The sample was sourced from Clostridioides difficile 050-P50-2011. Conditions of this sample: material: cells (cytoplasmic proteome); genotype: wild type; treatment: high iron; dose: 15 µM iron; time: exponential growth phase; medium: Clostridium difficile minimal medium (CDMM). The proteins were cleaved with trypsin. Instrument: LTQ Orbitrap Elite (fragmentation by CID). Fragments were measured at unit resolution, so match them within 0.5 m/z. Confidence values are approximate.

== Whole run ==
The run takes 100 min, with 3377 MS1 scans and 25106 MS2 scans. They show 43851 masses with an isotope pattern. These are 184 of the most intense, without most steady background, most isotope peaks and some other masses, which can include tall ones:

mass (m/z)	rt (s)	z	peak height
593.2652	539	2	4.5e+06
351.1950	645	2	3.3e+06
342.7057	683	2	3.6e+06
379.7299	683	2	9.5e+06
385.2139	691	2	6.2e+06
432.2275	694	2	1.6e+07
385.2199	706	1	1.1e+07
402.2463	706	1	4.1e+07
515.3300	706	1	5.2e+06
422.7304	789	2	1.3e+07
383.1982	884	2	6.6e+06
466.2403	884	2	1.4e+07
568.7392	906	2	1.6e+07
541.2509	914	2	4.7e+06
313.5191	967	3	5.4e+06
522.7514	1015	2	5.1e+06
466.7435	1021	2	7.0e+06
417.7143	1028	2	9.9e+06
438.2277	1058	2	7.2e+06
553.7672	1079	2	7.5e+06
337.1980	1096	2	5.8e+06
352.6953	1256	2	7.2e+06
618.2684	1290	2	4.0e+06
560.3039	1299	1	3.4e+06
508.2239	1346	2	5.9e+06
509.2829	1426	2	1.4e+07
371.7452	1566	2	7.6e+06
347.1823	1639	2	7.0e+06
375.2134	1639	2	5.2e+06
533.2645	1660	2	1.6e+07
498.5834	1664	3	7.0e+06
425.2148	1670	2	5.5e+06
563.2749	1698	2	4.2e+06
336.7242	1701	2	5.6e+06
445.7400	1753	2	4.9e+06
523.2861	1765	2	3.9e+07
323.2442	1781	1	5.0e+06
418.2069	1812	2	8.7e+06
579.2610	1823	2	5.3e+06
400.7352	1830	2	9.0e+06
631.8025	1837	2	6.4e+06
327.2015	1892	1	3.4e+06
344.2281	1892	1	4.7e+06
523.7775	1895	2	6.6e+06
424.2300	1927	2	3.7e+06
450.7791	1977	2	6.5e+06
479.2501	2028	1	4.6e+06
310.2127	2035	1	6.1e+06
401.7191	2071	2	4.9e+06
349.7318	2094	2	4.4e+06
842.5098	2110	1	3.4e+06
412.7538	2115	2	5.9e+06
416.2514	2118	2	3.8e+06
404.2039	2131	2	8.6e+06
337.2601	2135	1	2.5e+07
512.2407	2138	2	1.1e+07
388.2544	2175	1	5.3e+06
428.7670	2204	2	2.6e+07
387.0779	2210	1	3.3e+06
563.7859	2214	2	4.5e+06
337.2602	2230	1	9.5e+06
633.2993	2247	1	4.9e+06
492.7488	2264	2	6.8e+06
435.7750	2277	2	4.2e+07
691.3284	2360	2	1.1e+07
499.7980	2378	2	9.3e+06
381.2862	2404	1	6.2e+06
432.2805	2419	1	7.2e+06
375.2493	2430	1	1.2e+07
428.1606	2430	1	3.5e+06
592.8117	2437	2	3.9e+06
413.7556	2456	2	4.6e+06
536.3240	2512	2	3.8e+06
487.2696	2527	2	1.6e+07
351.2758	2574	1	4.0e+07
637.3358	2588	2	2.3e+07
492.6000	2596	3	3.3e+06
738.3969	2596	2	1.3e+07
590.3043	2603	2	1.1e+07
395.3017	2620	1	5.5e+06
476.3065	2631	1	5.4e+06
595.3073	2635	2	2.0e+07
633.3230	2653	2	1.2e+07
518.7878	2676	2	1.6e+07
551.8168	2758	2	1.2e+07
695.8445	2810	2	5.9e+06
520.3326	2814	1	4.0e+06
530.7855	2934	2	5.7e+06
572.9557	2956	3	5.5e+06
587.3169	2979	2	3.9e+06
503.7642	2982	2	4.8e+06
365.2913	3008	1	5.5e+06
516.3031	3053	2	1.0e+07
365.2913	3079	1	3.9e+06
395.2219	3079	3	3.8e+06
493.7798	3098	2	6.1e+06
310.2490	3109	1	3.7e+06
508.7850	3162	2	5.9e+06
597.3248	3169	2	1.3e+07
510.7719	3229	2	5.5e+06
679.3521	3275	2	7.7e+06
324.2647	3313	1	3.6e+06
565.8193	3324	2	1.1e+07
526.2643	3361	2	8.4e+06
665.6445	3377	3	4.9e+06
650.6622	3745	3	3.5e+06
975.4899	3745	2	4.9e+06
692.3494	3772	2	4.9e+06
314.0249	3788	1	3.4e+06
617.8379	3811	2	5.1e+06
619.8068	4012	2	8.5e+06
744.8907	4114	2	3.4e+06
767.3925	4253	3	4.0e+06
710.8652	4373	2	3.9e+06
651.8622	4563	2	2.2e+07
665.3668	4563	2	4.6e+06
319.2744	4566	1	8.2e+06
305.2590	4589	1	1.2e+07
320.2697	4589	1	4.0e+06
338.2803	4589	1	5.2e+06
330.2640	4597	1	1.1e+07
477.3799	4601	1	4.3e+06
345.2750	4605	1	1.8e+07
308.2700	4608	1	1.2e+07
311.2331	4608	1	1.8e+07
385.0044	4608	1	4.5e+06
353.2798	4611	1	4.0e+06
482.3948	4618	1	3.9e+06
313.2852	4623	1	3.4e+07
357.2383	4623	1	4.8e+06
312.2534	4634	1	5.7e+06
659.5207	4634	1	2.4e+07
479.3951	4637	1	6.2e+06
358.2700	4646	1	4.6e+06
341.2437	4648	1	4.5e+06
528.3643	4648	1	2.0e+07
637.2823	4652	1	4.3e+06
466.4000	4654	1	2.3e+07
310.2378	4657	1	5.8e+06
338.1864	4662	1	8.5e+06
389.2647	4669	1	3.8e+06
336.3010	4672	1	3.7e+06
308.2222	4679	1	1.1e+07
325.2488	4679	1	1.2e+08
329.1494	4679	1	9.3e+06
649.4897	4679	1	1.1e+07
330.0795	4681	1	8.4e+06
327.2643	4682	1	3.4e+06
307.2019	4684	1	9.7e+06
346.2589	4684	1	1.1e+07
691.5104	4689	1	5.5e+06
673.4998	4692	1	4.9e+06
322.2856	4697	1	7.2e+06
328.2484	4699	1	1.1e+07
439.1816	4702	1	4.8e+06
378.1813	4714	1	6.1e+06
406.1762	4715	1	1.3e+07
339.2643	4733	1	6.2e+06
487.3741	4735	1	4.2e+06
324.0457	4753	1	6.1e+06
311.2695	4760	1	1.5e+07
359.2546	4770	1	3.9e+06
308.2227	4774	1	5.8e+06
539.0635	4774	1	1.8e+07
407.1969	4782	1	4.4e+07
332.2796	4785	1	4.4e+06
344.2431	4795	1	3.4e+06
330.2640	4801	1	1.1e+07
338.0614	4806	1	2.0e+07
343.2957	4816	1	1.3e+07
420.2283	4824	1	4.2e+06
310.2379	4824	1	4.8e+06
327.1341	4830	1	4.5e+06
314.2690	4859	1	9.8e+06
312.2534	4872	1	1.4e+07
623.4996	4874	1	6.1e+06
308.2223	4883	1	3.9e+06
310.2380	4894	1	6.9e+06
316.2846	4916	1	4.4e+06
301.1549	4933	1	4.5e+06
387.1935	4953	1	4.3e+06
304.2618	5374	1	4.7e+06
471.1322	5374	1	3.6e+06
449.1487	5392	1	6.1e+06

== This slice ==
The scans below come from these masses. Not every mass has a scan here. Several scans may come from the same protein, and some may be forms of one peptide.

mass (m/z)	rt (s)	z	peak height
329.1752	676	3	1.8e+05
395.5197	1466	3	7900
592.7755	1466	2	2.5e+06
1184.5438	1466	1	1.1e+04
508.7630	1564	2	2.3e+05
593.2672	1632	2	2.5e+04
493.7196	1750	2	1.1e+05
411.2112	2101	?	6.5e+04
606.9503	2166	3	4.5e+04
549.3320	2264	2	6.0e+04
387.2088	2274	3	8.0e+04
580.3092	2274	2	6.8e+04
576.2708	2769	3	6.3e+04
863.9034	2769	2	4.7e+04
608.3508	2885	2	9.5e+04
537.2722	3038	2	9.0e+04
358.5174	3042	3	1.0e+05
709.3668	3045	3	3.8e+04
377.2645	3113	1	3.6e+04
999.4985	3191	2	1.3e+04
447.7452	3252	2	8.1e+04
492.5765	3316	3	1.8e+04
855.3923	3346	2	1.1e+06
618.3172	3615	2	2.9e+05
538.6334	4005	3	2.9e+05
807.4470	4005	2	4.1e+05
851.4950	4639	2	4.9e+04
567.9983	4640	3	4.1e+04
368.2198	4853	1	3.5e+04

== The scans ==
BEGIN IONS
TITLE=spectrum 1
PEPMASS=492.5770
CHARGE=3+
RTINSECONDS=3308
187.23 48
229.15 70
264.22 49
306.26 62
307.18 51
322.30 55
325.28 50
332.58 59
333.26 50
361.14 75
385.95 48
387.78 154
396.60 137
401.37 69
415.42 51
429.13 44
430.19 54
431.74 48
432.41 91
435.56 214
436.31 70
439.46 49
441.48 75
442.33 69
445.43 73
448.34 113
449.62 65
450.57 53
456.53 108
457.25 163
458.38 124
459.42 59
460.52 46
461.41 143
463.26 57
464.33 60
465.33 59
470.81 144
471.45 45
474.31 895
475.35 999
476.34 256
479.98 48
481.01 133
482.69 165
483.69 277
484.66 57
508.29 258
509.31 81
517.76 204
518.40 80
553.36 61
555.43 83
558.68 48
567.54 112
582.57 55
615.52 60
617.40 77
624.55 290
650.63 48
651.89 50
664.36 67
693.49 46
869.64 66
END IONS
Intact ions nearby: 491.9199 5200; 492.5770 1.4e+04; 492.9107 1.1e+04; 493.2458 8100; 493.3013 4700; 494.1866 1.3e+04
Rank 1: DLNVLEQGVM(ox)EGR
ID confidence: 0.99
Source protein: Magnesium-transporting ATPase, P-type 1 (mgtA_2, A0AAX3GZ22)
Fragment assignments:
- b2, 229.15
- y3, 361.14
- y7-H2O^2, 387.78
- y7^2, 396.60
- b8^2, 435.56
- y8^2, 461.41
- y4, 508.29
- y4 M+1, 509.31
- y9^2, 517.76
- b5, 555.43
- y10^2, 567.54
- y11^2, 624.55
- y6, 664.36

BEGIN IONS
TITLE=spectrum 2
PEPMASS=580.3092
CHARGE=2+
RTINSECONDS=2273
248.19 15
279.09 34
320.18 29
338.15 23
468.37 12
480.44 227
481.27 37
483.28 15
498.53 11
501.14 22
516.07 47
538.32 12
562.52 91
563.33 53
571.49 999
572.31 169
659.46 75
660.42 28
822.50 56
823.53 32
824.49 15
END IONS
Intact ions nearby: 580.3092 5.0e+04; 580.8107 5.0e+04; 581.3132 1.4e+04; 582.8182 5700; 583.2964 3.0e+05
Rank 1: EAHYANLLTK
ID confidence: 0.99
Source protein: Magnesium-transporting ATPase, P-type 1 (mgtA_2, A0AAX3GZ22)
Fragment assignments:
- y2, 248.19
- b3-H2O, 320.18
- b3, 338.15
- y8^2, 480.44
- b4-H2O, 483.28
- b4, 501.14
- y9^2, 516.07
- precursor-H2O^2, 571.49
- y6, 659.46
- y6 M+1, 660.42
- y7, 822.50
- y7 M+1, 823.53

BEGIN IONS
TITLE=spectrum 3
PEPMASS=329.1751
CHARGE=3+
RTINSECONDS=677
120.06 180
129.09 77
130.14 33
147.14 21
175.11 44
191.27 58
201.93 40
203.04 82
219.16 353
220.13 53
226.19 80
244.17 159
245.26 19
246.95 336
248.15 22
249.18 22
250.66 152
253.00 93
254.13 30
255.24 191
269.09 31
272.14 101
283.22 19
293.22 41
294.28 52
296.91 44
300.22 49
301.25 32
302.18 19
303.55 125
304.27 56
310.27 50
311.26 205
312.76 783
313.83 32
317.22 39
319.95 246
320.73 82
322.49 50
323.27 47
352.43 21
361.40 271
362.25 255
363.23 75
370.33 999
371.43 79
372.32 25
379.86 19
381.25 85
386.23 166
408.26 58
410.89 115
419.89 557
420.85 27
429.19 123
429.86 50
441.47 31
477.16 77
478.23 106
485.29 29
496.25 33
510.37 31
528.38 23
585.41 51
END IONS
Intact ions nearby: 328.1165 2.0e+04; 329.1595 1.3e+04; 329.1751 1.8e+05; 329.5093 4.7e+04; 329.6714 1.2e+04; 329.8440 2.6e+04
Rank 1: FVDDKHPK
ID confidence: 0.99
Source protein: Membrane protein (BN1095_460045, A0A031WHI2)
Fragment assignments:
- immonium F, 120.06
- y1, 147.14
- a2, 219.16
- y2, 244.17
- y4^2, 255.24
- b5^2 or y5-H2O^2, 303.55
- y5^2, 312.76
- y6-H2O^2, 361.40
- y6^2, 370.33
- y3, 381.25
- y7^2, 419.89
- b4, 477.16

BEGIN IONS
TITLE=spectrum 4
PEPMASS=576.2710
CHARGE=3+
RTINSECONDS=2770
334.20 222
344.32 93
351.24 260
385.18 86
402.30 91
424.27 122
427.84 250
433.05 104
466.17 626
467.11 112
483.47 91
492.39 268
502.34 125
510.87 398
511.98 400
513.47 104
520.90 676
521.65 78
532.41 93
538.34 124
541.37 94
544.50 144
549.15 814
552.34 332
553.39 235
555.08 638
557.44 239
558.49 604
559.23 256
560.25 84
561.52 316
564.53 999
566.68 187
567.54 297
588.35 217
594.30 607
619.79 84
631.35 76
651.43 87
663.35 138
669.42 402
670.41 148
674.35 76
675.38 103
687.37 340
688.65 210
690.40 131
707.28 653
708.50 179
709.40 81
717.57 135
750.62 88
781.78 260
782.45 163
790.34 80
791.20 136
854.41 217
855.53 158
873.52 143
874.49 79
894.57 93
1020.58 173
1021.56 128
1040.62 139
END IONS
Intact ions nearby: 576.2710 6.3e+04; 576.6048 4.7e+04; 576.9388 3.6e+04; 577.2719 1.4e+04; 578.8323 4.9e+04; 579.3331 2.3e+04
Rank 1: QSVSSVVGEM(ox)LQDGM(ox)K
ID confidence: 0.99
Source protein: Magnesium-transporting ATPase, P-type 1 (mgtA_2, A0AAX3GZ22)
Fragment assignments:
- y3-NH3, 334.20
- y3, 351.24
- b4-NH3, 385.18
- b4, 402.30
- y7^2, 427.84
- y4, 466.17
- y4 M+1, 467.11
- y8^2, 492.39
- b10^2, 510.87
- y9^2, 520.90
- b11-H2O^2, 558.49
- b11^2, 567.54
- b6, 588.35
- y5, 594.30
- y11^2, 619.79
- b12^2, 631.35
- y12^2, 663.35
- b7-H2O, 669.42
- b7, 687.37
- y6-NH3, 690.40
- y6, 707.28
- b14^2, 717.57
- y7, 854.41
- b9, 873.52
- b9 M+1, 874.49
- b10, 1020.58
- b10 M+1, 1021.56
- y9, 1040.62

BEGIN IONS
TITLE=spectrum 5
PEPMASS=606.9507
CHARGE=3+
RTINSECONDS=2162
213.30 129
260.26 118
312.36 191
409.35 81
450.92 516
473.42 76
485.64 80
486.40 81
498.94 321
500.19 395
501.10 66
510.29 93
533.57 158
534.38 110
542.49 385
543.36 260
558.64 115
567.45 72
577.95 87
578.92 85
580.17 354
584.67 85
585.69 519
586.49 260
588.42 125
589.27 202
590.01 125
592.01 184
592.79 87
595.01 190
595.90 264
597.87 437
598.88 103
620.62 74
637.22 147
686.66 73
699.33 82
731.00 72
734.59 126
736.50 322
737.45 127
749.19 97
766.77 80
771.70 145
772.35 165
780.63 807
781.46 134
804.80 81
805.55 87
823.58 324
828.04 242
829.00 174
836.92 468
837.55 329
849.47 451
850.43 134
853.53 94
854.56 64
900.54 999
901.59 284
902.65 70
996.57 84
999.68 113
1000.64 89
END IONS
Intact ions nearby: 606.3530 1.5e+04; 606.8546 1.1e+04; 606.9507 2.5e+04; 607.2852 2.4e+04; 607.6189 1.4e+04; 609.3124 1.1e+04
Rank 1: VGDHVEVSM(ox)DNM(ox)NVLK
ID confidence: 0.99
Source protein: Regulator of the sigma(E) factor (SAMEA1710456_03666, A0AAX3H633)
Fragment assignments:
- y2, 260.26
- b4, 409.35
- y4, 473.42
- b9^2, 485.64
- y8^2, 498.94
- y9^2, 542.49
- y5, 620.62
- b6, 637.22
- b13^2, 731.00
- y6, 734.59
- b7, 736.50
- b7 M+1, 737.45
- b14^2, 780.63
- b8, 823.58
- b15-H2O^2, 828.04
- b15^2, 836.92
- y7, 849.47
- y7 M+1, 850.43
- y8, 996.57

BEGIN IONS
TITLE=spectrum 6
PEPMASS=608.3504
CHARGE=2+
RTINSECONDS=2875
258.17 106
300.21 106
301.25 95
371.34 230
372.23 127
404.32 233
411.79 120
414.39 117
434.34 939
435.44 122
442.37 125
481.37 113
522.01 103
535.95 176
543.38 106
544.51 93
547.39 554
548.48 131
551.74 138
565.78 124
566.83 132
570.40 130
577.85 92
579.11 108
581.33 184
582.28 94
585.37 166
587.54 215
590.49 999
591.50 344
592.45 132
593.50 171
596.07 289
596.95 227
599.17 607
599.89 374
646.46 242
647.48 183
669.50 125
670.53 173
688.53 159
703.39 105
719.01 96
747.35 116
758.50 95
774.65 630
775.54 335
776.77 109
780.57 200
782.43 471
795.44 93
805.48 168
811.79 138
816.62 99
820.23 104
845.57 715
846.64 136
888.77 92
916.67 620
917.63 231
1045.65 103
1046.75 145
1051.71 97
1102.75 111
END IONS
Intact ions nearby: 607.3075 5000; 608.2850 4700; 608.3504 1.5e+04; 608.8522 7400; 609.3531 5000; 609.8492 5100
Rank 1: IGEAAQVLSTVK
ID confidence: 0.99
Source protein: Membrane protein (BN1095_460045, A0A031WHI2)
Fragment assignments:
- b3, 300.21
- b4, 371.34
- a5 or y8-H2O^2, 414.39
- y4, 434.34
- y4 M+1, 435.44
- b5, 442.37
- y5, 547.39
- y5 M+1, 548.48
- b6, 570.40
- precursor-H2O^2, 599.17
- y6, 646.46
- b7, 669.50
- y7, 774.65
- y7 M+1, 775.54
- b8, 782.43
- y8, 845.57
- y8 M+1, 846.64
- y9, 916.67
- y9 M+1, 917.63
- y10, 1045.65
- b11-H2O, 1051.71
- y11, 1102.75

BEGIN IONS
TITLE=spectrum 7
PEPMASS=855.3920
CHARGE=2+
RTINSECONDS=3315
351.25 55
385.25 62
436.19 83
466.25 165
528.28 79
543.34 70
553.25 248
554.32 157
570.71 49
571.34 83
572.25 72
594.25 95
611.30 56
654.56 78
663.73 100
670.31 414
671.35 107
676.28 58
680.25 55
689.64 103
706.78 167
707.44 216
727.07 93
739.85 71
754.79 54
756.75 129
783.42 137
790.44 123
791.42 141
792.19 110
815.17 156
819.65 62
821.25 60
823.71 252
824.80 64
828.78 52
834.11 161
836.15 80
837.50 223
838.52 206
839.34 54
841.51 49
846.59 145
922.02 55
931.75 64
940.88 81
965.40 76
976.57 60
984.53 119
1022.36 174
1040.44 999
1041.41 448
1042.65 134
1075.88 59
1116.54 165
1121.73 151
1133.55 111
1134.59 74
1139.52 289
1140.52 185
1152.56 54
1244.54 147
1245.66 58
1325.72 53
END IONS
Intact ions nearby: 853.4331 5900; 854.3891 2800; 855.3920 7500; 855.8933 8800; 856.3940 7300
Against scan 4, this peptide measures about 17.02 Da lighter. Shared peaks include scan 4's y3, y4, y5, y6 and y9. Shifted by that mass: scan 4's b4 to 385.25, b6 to 571.34, b7 to 670.31.
Rank 1: (pyro)-QSVSSVVGEM(ox)LQDGM(ox)K
ID confidence: 0.99
Source protein: Magnesium-transporting ATPase, P-type 1 (mgtA_2, A0AAX3GZ22)
Fragment assignments:
- y3, 351.25
- b4, 385.25
- y4, 466.25
- a6, 543.34
- b6-H2O, 553.25
- b6, 571.34
- y5, 594.25
- b7, 670.31
- b7 M+1, 671.35
- y13^2, 706.78
- y6, 707.44
- precursor-H2O^2, 846.59
- y8-H2O, 965.40
- y9, 1040.44
- y9 M+1, 1041.41
- b11, 1116.54
- y10, 1139.52
- y10 M+1, 1140.52
- b12, 1244.54
- b12 M+1, 1245.66
- y12, 1325.72

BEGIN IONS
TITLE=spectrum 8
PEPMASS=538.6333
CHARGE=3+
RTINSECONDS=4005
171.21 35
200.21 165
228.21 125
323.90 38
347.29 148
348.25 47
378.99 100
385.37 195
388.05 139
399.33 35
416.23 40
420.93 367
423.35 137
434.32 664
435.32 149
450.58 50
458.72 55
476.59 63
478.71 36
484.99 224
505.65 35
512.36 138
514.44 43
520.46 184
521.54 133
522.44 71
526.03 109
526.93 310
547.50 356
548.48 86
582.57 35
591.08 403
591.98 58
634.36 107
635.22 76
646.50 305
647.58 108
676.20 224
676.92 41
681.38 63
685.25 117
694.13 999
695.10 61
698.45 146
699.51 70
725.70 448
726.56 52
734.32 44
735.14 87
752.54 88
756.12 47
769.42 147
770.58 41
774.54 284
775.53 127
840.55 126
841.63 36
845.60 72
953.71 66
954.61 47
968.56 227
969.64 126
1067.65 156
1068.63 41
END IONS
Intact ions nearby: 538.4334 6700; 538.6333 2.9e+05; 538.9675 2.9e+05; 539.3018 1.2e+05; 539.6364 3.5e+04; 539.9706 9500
Against scan 6, the neutral mass is about 398.19 Da heavier. Recurring here: that scan's y4, y5, y6, y7 and y8. Shifted by that mass: that scan's b3 to 698.45 (b7 here), b4 to 769.42 (b8 here), b5 to 840.55 (b9 here), b6 to 968.56 (b10 here), b7 to 1067.65 (b11 here).
Rank 1: NIGNIGEAAQVLSTVK
ID confidence: 0.99
Source protein: Membrane protein (BN1095_460045, A0A031WHI2)
Fragment assignments:
- a2, 200.21
- b2, 228.21
- y6^2, 323.90
- y3, 347.29
- b8^2, 385.37
- y7^2, 388.05
- b4, 399.33
- y4-H2O, 416.23
- b9^2, 420.93
- y8^2, 423.35
- y4, 434.32
- y4 M+1, 435.32
- b10^2, 484.99
- b5, 512.36
- y10-H2O^2, 514.44
- y5, 547.50
- y5 M+1, 548.48
- b12^2, 591.08
- b13^2, 634.36
- y6, 646.50
- y6 M+1, 647.58
- b14-H2O^2, 676.20
- b7-NH3, 681.38
- b14^2 or y14-H2O^2, 685.25
- y14^2, 694.13
- b7, 698.45
- b7 M+1, 699.51
- b15-H2O^2, 725.70
- b8, 769.42
- b8 M+1, 770.58
- y7, 774.54
- y7 M+1, 775.53
- b9, 840.55
- b9 M+1, 841.63
- y8, 845.60
- b10, 968.56
- b10 M+1, 969.64
- b11, 1067.65
- b11 M+1, 1068.63

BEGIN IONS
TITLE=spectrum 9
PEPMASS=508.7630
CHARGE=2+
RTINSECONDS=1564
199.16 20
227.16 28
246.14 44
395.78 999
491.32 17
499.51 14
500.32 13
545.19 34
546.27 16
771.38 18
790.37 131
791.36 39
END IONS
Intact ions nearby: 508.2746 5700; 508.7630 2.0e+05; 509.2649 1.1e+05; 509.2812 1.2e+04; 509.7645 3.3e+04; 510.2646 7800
Rank 1: LLPM(ox)GQDAR
ID confidence: 0.90
Source protein: Magnesium-transporting ATPase, P-type 1 (mgtA_2, A0AAX3GZ22)
Fragment assignments:
- a2, 199.16
- b2, 227.16
- y2, 246.14
- y7^2, 395.78
- b7, 771.38
- y7, 790.37
- y7 M+1, 791.36

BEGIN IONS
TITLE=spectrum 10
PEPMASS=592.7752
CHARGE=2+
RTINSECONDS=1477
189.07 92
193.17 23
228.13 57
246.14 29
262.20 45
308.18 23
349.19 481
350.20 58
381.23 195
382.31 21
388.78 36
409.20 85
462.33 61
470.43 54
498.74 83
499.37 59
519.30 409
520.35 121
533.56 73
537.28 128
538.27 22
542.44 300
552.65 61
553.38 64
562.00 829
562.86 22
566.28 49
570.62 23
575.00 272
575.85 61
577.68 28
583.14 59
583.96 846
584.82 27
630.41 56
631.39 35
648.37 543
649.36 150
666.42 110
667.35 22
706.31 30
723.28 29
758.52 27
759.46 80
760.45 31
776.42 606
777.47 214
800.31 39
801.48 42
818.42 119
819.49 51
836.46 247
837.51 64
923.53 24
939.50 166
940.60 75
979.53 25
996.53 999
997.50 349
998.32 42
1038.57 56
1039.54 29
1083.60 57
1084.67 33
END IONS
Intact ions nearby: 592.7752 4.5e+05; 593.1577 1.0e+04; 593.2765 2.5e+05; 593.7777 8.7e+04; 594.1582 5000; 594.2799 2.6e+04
Rank 1: TSGYQEGISDK
ID confidence: 0.99
Source protein: Membrane protein (BN1095_460045, A0A031WHI2)
Fragment assignments:
- b2, 189.07
- b3-H2O, 228.13
- b3, 246.14
- y2, 262.20
- y3, 349.19
- y3 M+1, 350.20
- a4, 381.23
- y7^2, 388.78
- b4, 409.20
- y4, 462.33
- y9^2, 498.74
- y5, 519.30
- y5 M+1, 520.35
- b5, 537.28
- b5 M+1, 538.27
- y10^2, 542.44
- precursor-H2O^2, 583.96
- y6-H2O, 630.41
- y6, 648.37
- y6 M+1, 649.36
- b6, 666.42
- b6 M+1, 667.35
- b7-NH3, 706.31
- b7, 723.28
- y7-NH3, 759.46
- y7-NH3 M+1, 760.45
- y7, 776.42
- y7 M+1, 777.47
- b8-H2O, 818.42
- b8, 836.46
- b8 M+1, 837.51
- b9, 923.53
- y8, 939.50
- y8 M+1, 940.60
- y9-NH3, 979.53
- y9, 996.53
- y9 M+1, 997.50
- b10, 1038.57
- b10 M+1, 1039.54
- y10, 1083.60
- y10 M+1, 1084.67

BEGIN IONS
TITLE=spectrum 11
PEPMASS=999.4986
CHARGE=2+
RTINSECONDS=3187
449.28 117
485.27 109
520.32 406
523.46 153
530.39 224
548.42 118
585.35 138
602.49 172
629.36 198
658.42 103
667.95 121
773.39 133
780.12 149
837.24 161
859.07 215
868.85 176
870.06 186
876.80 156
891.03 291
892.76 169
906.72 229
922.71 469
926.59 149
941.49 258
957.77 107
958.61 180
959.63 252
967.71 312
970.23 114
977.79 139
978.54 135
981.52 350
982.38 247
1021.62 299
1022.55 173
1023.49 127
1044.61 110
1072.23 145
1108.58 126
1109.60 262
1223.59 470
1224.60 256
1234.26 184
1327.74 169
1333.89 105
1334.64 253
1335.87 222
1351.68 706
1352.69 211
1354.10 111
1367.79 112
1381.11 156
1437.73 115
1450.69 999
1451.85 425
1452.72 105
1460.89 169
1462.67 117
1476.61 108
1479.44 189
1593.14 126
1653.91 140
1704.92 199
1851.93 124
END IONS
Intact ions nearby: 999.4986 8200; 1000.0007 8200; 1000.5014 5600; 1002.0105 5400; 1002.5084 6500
Rank 1: FVSTLVQDSN(deam)GNSQLIM(ox)K
ID confidence: 0.95
Source protein: Magnesium-transporting ATPase, P-type 1 (mgtA_2, A0AAX3GZ22)
Fragment assignments:
- y4, 520.32
- b5-H2O, 530.39
- b5, 548.42
- b6-H2O, 629.36
- b9-H2O, 959.63
- y9, 1021.62
- y9 M+1, 1022.55
- y10, 1108.58
- y11, 1223.59
- y11 M+1, 1224.60
- y12-NH3, 1334.64
- y12, 1351.68
- y12 M+1, 1352.69
- y13, 1450.69
- y13 M+1, 1451.85
- b16, 1704.92
- b17, 1851.93

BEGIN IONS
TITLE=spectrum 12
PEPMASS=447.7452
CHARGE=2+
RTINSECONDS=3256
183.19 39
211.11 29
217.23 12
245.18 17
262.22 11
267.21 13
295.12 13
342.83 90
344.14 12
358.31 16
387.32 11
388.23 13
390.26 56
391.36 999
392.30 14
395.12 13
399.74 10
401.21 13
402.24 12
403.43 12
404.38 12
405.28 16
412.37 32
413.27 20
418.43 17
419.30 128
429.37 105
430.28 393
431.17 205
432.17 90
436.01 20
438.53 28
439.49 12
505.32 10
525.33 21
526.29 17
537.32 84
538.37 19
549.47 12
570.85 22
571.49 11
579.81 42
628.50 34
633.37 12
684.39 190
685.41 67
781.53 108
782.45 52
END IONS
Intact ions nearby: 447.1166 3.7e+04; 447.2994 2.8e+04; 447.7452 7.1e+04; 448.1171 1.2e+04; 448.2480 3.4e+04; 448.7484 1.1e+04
Rank 1: IPFFQSR
ID confidence: 0.98
Source protein: Magnesium-transporting ATPase, P-type 1 (mgtA_2, A0AAX3GZ22)
Fragment assignments:
- a2, 183.19
- b2, 211.11
- y5^2, 342.83
- y3, 390.26
- y6^2, 391.36
- y4, 537.32
- y4 M+1, 538.37
- y5, 684.39
- y5 M+1, 685.41
- y6, 781.53
- y6 M+1, 782.45

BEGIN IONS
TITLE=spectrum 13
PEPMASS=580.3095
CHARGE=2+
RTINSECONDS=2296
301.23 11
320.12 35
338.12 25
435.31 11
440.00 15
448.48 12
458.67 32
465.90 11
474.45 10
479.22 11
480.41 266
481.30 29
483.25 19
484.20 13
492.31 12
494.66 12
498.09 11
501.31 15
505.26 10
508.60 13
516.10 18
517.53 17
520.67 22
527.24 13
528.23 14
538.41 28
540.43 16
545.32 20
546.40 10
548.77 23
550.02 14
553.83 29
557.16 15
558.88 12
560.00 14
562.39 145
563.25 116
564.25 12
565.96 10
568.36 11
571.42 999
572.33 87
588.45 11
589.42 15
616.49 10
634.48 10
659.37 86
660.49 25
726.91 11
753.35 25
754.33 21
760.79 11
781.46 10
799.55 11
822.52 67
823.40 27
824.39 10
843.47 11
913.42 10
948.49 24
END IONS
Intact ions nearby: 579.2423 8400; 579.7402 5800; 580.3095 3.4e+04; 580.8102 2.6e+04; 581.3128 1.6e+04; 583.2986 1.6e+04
Same precursor as scan 2 and at about the same time. The peaks in common include scan 2's b3, y6, y7 and y8^2.
Rank 1: EAHYANLLTK
ID confidence: 0.99
Source protein: Magnesium-transporting ATPase, P-type 1 (mgtA_2, A0AAX3GZ22)
Fragment assignments:
- b3-H2O, 320.12
- b3, 338.12
- y8^2, 480.41
- precursor-H2O^2, 571.42
- y6, 659.37
- y6 M+1, 660.49
- y7, 822.52
- y7 M+1, 823.40

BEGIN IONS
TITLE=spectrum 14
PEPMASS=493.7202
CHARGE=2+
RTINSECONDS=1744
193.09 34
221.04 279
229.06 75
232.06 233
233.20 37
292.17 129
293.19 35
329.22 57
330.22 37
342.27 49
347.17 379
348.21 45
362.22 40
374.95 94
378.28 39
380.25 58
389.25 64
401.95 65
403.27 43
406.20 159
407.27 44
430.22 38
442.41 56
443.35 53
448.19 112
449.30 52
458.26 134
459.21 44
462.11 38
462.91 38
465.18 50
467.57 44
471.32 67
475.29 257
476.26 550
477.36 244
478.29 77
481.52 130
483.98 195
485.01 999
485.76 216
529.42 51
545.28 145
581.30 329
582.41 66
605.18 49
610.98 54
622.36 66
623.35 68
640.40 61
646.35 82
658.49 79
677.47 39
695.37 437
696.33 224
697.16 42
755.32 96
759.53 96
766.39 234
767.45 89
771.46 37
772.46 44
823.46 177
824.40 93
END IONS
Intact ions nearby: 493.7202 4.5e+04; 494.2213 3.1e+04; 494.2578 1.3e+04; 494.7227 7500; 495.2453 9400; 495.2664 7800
Rank 1: YGANSFN(deam)GR
ID confidence: 0.99
Source protein: Magnesium-transporting ATPase, P-type 1 (mgtA_2, A0AAX3GZ22)
Fragment assignments:
- a2, 193.09
- b2, 221.04
- y2, 232.06
- b3, 292.17
- y3-H2O, 329.22
- y3, 347.17
- b4-NH3, 389.25
- b4, 406.20
- b4 M+1, 407.27
- b5-H2O, 475.29
- b5-NH3, 476.26
- precursor-H2O^2, 485.01
- y5, 581.30
- y5 M+1, 582.41
- b6-H2O, 622.36
- b6-NH3, 623.35
- b6, 640.40
- y6, 695.37
- y6 M+1, 696.33
- b7, 755.32
- y7, 766.39
- y7 M+1, 767.45
- y8, 823.46
- y8 M+1, 824.40

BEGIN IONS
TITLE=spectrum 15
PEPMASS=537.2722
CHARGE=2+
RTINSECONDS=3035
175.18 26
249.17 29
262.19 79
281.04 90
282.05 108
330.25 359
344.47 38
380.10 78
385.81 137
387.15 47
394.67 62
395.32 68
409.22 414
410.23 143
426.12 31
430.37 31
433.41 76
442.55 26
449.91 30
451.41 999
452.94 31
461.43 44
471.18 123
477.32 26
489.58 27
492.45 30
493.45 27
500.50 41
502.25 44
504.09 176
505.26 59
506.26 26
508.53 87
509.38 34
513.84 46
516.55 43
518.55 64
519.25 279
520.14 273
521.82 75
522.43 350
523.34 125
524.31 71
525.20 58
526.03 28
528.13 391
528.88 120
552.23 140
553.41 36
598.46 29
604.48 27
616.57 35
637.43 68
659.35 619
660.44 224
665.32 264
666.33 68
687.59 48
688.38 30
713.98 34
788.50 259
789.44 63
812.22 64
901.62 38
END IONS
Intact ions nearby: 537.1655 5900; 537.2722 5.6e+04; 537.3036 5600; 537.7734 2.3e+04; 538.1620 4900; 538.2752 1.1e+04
Rank 1: GDIEHIFSR
ID confidence: 0.99
Source protein: Magnesium-transporting ATPase, P-type 1 (mgtA_2, A0AAX3GZ22)
Fragment assignments:
- y1, 175.18
- y2, 262.19
- y5^2, 330.25
- y6-H2O^2, 385.81
- a4, 387.15
- y6^2, 394.67
- y3, 409.22
- y3 M+1, 410.23
- y7^2, 451.41
- y4, 522.43
- y4 M+1, 523.34
- precursor-H2O^2, 528.13
- b5, 552.23
- b5 M+1, 553.41
- y5, 659.35
- y5 M+1, 660.44
- b6, 665.32
- b6 M+1, 666.33
- y6, 788.50
- y6 M+1, 789.44

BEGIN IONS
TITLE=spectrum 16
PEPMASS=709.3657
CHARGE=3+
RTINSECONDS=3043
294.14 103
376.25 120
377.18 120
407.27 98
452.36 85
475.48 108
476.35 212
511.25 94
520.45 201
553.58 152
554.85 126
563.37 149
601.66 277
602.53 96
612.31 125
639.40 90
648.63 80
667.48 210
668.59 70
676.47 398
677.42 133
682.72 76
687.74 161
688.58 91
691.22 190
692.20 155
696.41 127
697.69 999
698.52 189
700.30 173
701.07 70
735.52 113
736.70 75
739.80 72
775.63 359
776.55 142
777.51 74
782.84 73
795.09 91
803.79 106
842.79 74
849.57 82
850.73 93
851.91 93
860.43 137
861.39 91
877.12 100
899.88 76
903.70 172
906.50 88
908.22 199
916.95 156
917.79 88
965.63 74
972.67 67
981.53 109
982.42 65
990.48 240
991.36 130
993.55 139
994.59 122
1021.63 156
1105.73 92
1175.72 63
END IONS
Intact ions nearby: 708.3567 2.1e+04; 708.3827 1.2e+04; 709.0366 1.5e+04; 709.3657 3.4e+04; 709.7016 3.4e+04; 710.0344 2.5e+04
Rank 1: KFVSTLVQDSN(deam)GNSQLIM(ox)K
ID confidence: 0.99
Source protein: Magnesium-transporting ATPase, P-type 1 (mgtA_2, A0AAX3GZ22)
Fragment assignments:
- y2, 294.14
- y3, 407.27
- b8^2, 452.36
- y9^2, 511.25
- y4, 520.45
- b10^2, 553.58
- y10^2, 554.85
- b5, 563.37
- y11^2, 612.31
- b12^2, 639.40
- y5, 648.63
- b6 or y12^2, 676.47
- b13^2, 696.41
- y6, 735.52
- b7, 775.63
- b7 M+1, 776.55
- y14^2, 782.84
- b15-H2O^2, 795.09
- y7, 849.57
- b8, 903.70
- y8, 906.50
- b17-H2O^2, 908.22
- y9, 1021.63
- b10, 1105.73

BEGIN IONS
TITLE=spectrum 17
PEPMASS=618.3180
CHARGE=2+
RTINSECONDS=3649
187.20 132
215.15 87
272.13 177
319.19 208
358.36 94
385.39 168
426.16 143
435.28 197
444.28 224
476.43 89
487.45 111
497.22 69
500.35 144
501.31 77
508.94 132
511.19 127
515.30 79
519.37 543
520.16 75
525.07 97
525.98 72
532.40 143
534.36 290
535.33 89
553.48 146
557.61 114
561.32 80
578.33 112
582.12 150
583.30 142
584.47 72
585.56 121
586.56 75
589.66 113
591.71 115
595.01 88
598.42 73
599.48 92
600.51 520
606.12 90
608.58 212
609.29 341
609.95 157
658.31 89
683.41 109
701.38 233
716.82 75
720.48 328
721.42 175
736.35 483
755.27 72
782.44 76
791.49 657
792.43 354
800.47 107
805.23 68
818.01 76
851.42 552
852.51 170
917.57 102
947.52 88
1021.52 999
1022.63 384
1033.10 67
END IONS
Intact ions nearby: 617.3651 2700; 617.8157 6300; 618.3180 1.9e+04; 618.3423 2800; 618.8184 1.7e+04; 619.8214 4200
Rank 1: GADSIAWVM(ox)IR picked at isotope +1
ID confidence: 0.99
Source protein: Magnesium-transporting ATPase, P-type 1 (mgtA_2, A0AAX3GZ22)
Fragment assignments:
- b5-H2O, 426.16
- y3, 435.28
- b5, 444.28
- b6-H2O, 497.22
- b6, 515.30
- y4, 534.36
- y4 M+1, 535.33
- precursor-H2O^2, 609.29
- b7-H2O, 683.41
- b7, 701.38
- y5, 720.48
- y5 M+1, 721.42
- b8-H2O, 782.44
- y6, 791.49
- y6 M+1, 792.43
- b8, 800.47
- b9, 947.52

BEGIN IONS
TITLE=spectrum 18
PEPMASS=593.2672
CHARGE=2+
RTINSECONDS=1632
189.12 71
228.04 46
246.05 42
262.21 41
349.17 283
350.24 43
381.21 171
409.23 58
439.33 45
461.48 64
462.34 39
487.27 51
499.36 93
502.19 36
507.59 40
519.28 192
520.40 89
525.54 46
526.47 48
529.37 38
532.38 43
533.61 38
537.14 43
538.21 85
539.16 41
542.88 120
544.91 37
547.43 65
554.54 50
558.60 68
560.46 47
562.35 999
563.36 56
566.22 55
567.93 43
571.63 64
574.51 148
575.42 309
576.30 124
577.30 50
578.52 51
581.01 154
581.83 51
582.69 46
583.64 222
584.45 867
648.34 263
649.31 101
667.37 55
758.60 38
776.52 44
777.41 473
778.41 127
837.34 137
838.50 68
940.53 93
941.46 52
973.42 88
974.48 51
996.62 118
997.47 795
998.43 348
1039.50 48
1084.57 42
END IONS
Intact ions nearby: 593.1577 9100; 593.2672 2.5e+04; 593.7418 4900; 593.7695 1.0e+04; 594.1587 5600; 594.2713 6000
Relative to scan 10, this peptide measures about 0.98 Da heavier. The peaks in common include that scan's b2, b3, b4, y2, y3, y5, y6 and y10^2.
Rank 1: TSGYQ(deam)EGISDK
ID confidence: 0.99
Source protein: Membrane protein (BN1095_460045, A0A031WHI2)
Fragment assignments:
- b2, 189.12
- b3-H2O, 228.04
- b3, 246.05
- y2, 262.21
- y3, 349.17
- y3 M+1, 350.24
- a4, 381.21
- b4, 409.23
- y9^2, 499.36
- y5-NH3, 502.19
- y5, 519.28
- y5 M+1, 520.40
- b5, 538.21
- y10^2, 542.88
- precursor-H2O^2, 584.45
- y6, 648.34
- b6, 667.37
- y7, 777.41
- y7 M+1, 778.41
- b8, 837.34
- b8 M+1, 838.50
- y8, 940.53
- y8 M+1, 941.46
- y9, 997.47
- y9 M+1, 998.43
- b10, 1039.50
- y10, 1084.57

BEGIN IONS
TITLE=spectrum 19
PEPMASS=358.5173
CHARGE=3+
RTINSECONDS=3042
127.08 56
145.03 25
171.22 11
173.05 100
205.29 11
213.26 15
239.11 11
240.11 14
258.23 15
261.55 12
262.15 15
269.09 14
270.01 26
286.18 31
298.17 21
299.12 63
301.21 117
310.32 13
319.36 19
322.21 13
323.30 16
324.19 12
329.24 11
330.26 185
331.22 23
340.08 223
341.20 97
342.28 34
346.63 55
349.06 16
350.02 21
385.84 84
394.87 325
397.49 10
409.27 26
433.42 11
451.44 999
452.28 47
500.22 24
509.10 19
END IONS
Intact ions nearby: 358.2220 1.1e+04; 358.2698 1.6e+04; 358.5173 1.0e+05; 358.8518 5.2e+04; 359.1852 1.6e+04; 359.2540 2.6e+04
Same neutral mass as scan 15, at another charge and at about the same time. Shared peaks include that scan's y3, y5^2, y6^2 and y7^2.
Rank 1: GDIEHIFSR
ID confidence: 0.99
Source protein: Magnesium-transporting ATPase, P-type 1 (mgtA_2, A0AAX3GZ22)
Fragment assignments:
- a2, 145.03
- b2, 173.05
- b3, 286.18
- y7^3, 301.21
- y5^2, 330.26
- y6-H2O^2, 385.84
- y6^2, 394.87
- y3, 409.27
- y7^2, 451.44

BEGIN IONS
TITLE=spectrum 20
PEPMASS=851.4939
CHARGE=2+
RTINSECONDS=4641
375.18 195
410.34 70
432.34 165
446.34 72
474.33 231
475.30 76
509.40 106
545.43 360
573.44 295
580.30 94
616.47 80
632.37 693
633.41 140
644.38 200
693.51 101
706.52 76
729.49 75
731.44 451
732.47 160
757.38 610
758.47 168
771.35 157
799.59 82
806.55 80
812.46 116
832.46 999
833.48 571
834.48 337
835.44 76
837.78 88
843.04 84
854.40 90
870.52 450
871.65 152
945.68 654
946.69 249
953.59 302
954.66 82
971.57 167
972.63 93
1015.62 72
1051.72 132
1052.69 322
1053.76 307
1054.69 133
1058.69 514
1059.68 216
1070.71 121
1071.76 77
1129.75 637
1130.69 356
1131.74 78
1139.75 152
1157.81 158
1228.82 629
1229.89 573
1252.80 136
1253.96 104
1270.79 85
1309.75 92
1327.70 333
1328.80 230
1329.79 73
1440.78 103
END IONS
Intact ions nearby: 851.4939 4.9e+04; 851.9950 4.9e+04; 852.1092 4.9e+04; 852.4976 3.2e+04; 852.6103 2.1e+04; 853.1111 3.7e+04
Rank 1: VGM(ox)AVVALLTVSLGLDK
ID confidence: 0.99
Source protein: Membrane protein (BN1095_460045, A0A031WHI2)
Fragment assignments:
- b4 or y3, 375.18
- y4, 432.34
- a5, 446.34
- b5, 474.33
- b5 M+1, 475.30
- y5, 545.43
- b6, 573.44
- a7, 616.47
- y6, 632.37
- y6 M+1, 633.41
- b7, 644.38
- a8, 729.49
- y7, 731.44
- y7 M+1, 732.47
- b8, 757.38
- b8 M+1, 758.47
- y8, 832.46
- y8 M+1, 833.48
- b9, 870.52
- b9 M+1, 871.65
- y9, 945.68
- y9 M+1, 946.69
- b10-H2O, 953.59
- b10-H2O M+1, 954.66
- b10, 971.57
- b10 M+1, 972.63
- b11-H2O, 1052.69
- y10, 1058.69
- y10 M+1, 1059.68
- b11, 1070.71
- b11 M+1, 1071.76
- y11, 1129.75
- y11 M+1, 1130.69
- b12-H2O, 1139.75
- b12, 1157.81
- y12, 1228.82
- y12 M+1, 1229.89
- b13-H2O, 1252.80
- b13-H2O M+1, 1253.96
- b13, 1270.79
- b14-H2O or y13-H2O, 1309.75
- y13 or b14, 1327.70
- b15, 1440.78

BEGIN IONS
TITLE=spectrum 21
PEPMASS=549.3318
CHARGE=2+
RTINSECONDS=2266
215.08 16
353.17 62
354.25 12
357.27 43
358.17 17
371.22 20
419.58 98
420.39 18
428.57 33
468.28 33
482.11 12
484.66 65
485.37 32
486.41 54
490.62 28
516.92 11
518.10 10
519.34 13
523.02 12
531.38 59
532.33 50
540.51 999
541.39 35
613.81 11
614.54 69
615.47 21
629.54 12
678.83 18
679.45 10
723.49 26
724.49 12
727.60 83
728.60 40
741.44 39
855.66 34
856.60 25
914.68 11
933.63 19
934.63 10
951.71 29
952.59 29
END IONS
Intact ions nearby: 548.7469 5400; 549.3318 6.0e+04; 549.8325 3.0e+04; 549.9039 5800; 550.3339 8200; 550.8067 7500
Rank 1: ELQLKEPIK
ID confidence: 0.99
Source protein: Membrane protein (BN1095_460045, A0A031WHI2)
Fragment assignments:
- b3-H2O, 353.17
- y3, 357.27
- b3, 371.22
- y7-H2O^2, 419.58
- y7^2, 428.57
- y4, 486.41
- precursor-H2O^2, 540.51
- y5, 614.54
- y5 M+1, 615.47
- b6-H2O, 723.49
- y6, 727.60
- y6 M+1, 728.60
- b6, 741.44
- y7, 855.66

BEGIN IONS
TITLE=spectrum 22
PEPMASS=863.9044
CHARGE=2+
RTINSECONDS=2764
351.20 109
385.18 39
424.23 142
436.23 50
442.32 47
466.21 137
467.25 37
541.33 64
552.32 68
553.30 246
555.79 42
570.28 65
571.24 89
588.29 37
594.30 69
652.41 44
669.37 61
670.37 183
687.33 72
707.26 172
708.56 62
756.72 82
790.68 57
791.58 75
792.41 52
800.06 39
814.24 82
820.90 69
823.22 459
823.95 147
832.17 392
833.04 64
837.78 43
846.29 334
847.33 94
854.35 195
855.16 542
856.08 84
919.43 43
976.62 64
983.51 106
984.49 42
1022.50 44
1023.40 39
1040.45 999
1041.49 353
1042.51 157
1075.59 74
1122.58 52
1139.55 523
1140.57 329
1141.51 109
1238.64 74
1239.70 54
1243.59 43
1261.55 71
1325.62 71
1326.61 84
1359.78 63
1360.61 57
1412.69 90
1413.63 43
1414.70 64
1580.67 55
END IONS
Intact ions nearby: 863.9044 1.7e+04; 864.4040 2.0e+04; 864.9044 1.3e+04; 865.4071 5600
Same neutral mass as scan 4, in a different charge state and at about the same time. Shared peaks include scan 4's b6, b7, y3, y4, y5, y6, y7 and y9.
Rank 1: QSVSSVVGEM(ox)LQDGM(ox)K
ID confidence: 0.99
Source protein: Magnesium-transporting ATPase, P-type 1 (mgtA_2, A0AAX3GZ22)
Fragment assignments:
- y3, 351.20
- b4-NH3, 385.18
- y4, 466.21
- y4 M+1, 467.25
- b6-NH3, 571.24
- b6, 588.29
- y5, 594.30
- b7-H2O, 669.37
- b7-NH3, 670.37
- b7, 687.33
- y6, 707.26
- y14^2, 756.72
- y15^2, 800.06
- y7, 854.35
- precursor-H2O^2, 855.16
- y8, 983.51
- y8 M+1, 984.49
- y9-H2O, 1022.50
- y9, 1040.45
- y9 M+1, 1041.49
- y10-NH3, 1122.58
- y10, 1139.55
- y10 M+1, 1140.57
- y11, 1238.64
- y11 M+1, 1239.70
- b12-H2O, 1243.59
- b12, 1261.55
- y12, 1325.62
- y13, 1412.69
- y13 M+1, 1413.63

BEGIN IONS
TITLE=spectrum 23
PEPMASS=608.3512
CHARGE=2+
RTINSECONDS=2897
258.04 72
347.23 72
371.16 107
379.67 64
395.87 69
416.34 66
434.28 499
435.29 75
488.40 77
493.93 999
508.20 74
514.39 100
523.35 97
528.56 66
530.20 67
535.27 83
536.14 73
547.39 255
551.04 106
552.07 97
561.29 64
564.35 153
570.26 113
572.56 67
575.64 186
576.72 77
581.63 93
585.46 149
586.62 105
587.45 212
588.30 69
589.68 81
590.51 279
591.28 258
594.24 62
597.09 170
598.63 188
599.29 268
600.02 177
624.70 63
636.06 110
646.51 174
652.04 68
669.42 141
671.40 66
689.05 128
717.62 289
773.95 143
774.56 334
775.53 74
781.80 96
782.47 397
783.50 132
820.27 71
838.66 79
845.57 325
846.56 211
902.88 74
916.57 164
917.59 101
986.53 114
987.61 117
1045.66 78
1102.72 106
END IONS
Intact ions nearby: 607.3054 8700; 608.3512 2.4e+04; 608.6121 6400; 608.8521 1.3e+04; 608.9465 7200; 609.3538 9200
Same precursor as scan 6 and at about the same time. Recurring here: that scan's y4, y5, y6, y7, y8, y9, y10 and y11.
Rank 1: IGEAAQVLSTVK
ID confidence: 0.99
Source protein: Membrane protein (BN1095_460045, A0A031WHI2)
Fragment assignments:
- y3, 347.23
- b4, 371.16
- y4-H2O, 416.34
- y4, 434.28
- y4 M+1, 435.29
- y10^2, 523.35
- y5, 547.39
- b6, 570.26
- precursor-H2O^2, 599.29
- y6, 646.51
- b7, 669.42
- y7, 774.56
- y7 M+1, 775.53
- b8, 782.47
- b8 M+1, 783.50
- y8, 845.57
- y8 M+1, 846.56
- y9, 916.57
- y9 M+1, 917.59
- y10, 1045.66
- y11, 1102.72

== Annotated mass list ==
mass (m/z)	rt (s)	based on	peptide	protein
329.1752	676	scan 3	FVDDKHPK	Membrane protein (A0A031WHI2)
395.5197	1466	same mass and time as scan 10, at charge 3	TSGYQEGISDK	Membrane protein (A0A031WHI2)
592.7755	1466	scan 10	TSGYQEGISDK	Membrane protein (A0A031WHI2)
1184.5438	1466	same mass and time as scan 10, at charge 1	TSGYQEGISDK	Membrane protein (A0A031WHI2)
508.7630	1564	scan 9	LLPM(ox)GQDAR	Magnesium-transporting ATPase, P-type 1 (A0AAX3GZ22)
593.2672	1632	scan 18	TSGYQ(deam)EGISDK	Membrane protein (A0A031WHI2)
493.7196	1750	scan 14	YGANSFN(deam)GR	Magnesium-transporting ATPase, P-type 1 (A0AAX3GZ22)
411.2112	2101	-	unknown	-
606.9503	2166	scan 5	VGDHVEVSM(ox)DNM(ox)NVLK	Regulator of the sigma(E) factor (A0AAX3H633)
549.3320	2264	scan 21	ELQLKEPIK	Membrane protein (A0A031WHI2)
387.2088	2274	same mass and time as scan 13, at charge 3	EAHYANLLTK	Magnesium-transporting ATPase, P-type 1 (A0AAX3GZ22)
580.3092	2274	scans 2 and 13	EAHYANLLTK	Magnesium-transporting ATPase, P-type 1 (A0AAX3GZ22)
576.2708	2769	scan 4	QSVSSVVGEM(ox)LQDGM(ox)K	Magnesium-transporting ATPase, P-type 1 (A0AAX3GZ22)
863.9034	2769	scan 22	QSVSSVVGEM(ox)LQDGM(ox)K	Magnesium-transporting ATPase, P-type 1 (A0AAX3GZ22)
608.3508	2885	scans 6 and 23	IGEAAQVLSTVK	Membrane protein (A0A031WHI2)
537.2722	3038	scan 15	GDIEHIFSR	Magnesium-transporting ATPase, P-type 1 (A0AAX3GZ22)
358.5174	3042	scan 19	GDIEHIFSR	Magnesium-transporting ATPase, P-type 1 (A0AAX3GZ22)
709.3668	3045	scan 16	KFVSTLVQDSN(deam)GNSQLIM(ox)K	Magnesium-transporting ATPase, P-type 1 (A0AAX3GZ22)
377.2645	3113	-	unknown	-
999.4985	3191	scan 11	FVSTLVQDSN(deam)GNSQLIM(ox)K	Magnesium-transporting ATPase, P-type 1 (A0AAX3GZ22)
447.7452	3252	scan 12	IPFFQSR	Magnesium-transporting ATPase, P-type 1 (A0AAX3GZ22)
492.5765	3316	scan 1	DLNVLEQGVM(ox)EGR	Magnesium-transporting ATPase, P-type 1 (A0AAX3GZ22)
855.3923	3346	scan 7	(pyro)-QSVSSVVGEM(ox)LQDGM(ox)K	Magnesium-transporting ATPase, P-type 1 (A0AAX3GZ22)
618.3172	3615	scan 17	GADSIAWVM(ox)IR picked at isotope +1	Magnesium-transporting ATPase, P-type 1 (A0AAX3GZ22)
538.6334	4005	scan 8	NIGNIGEAAQVLSTVK	Membrane protein (A0A031WHI2)
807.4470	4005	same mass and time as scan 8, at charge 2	NIGNIGEAAQVLSTVK	Membrane protein (A0A031WHI2)
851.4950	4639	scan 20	VGM(ox)AVVALLTVSLGLDK	Membrane protein (A0A031WHI2)
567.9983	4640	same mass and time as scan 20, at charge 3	VGM(ox)AVVALLTVSLGLDK	Membrane protein (A0A031WHI2)
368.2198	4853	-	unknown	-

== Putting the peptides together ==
- Scans 1, 2, 4, 7, 9, 11, 12, 13, 14, 15, 16, 17, 19 and 22: 10 peptides of Magnesium-transporting ATPase, P-type 1 (mgtA_2, A0AAX3GZ22). These scans cover residues 45-53, 254-264, 401-410, 424-451, 461-485, 650-662 and 814-820 of its 887 residues.
- Scans 3, 6, 8, 10, 18, 20, 21 and 23: 6 peptides of Membrane protein (BN1095_460045, A0A031WHI2). These scans cover residues 67-75, 125-141, 168-183, 297-304 and 354-364 of its 364 residues.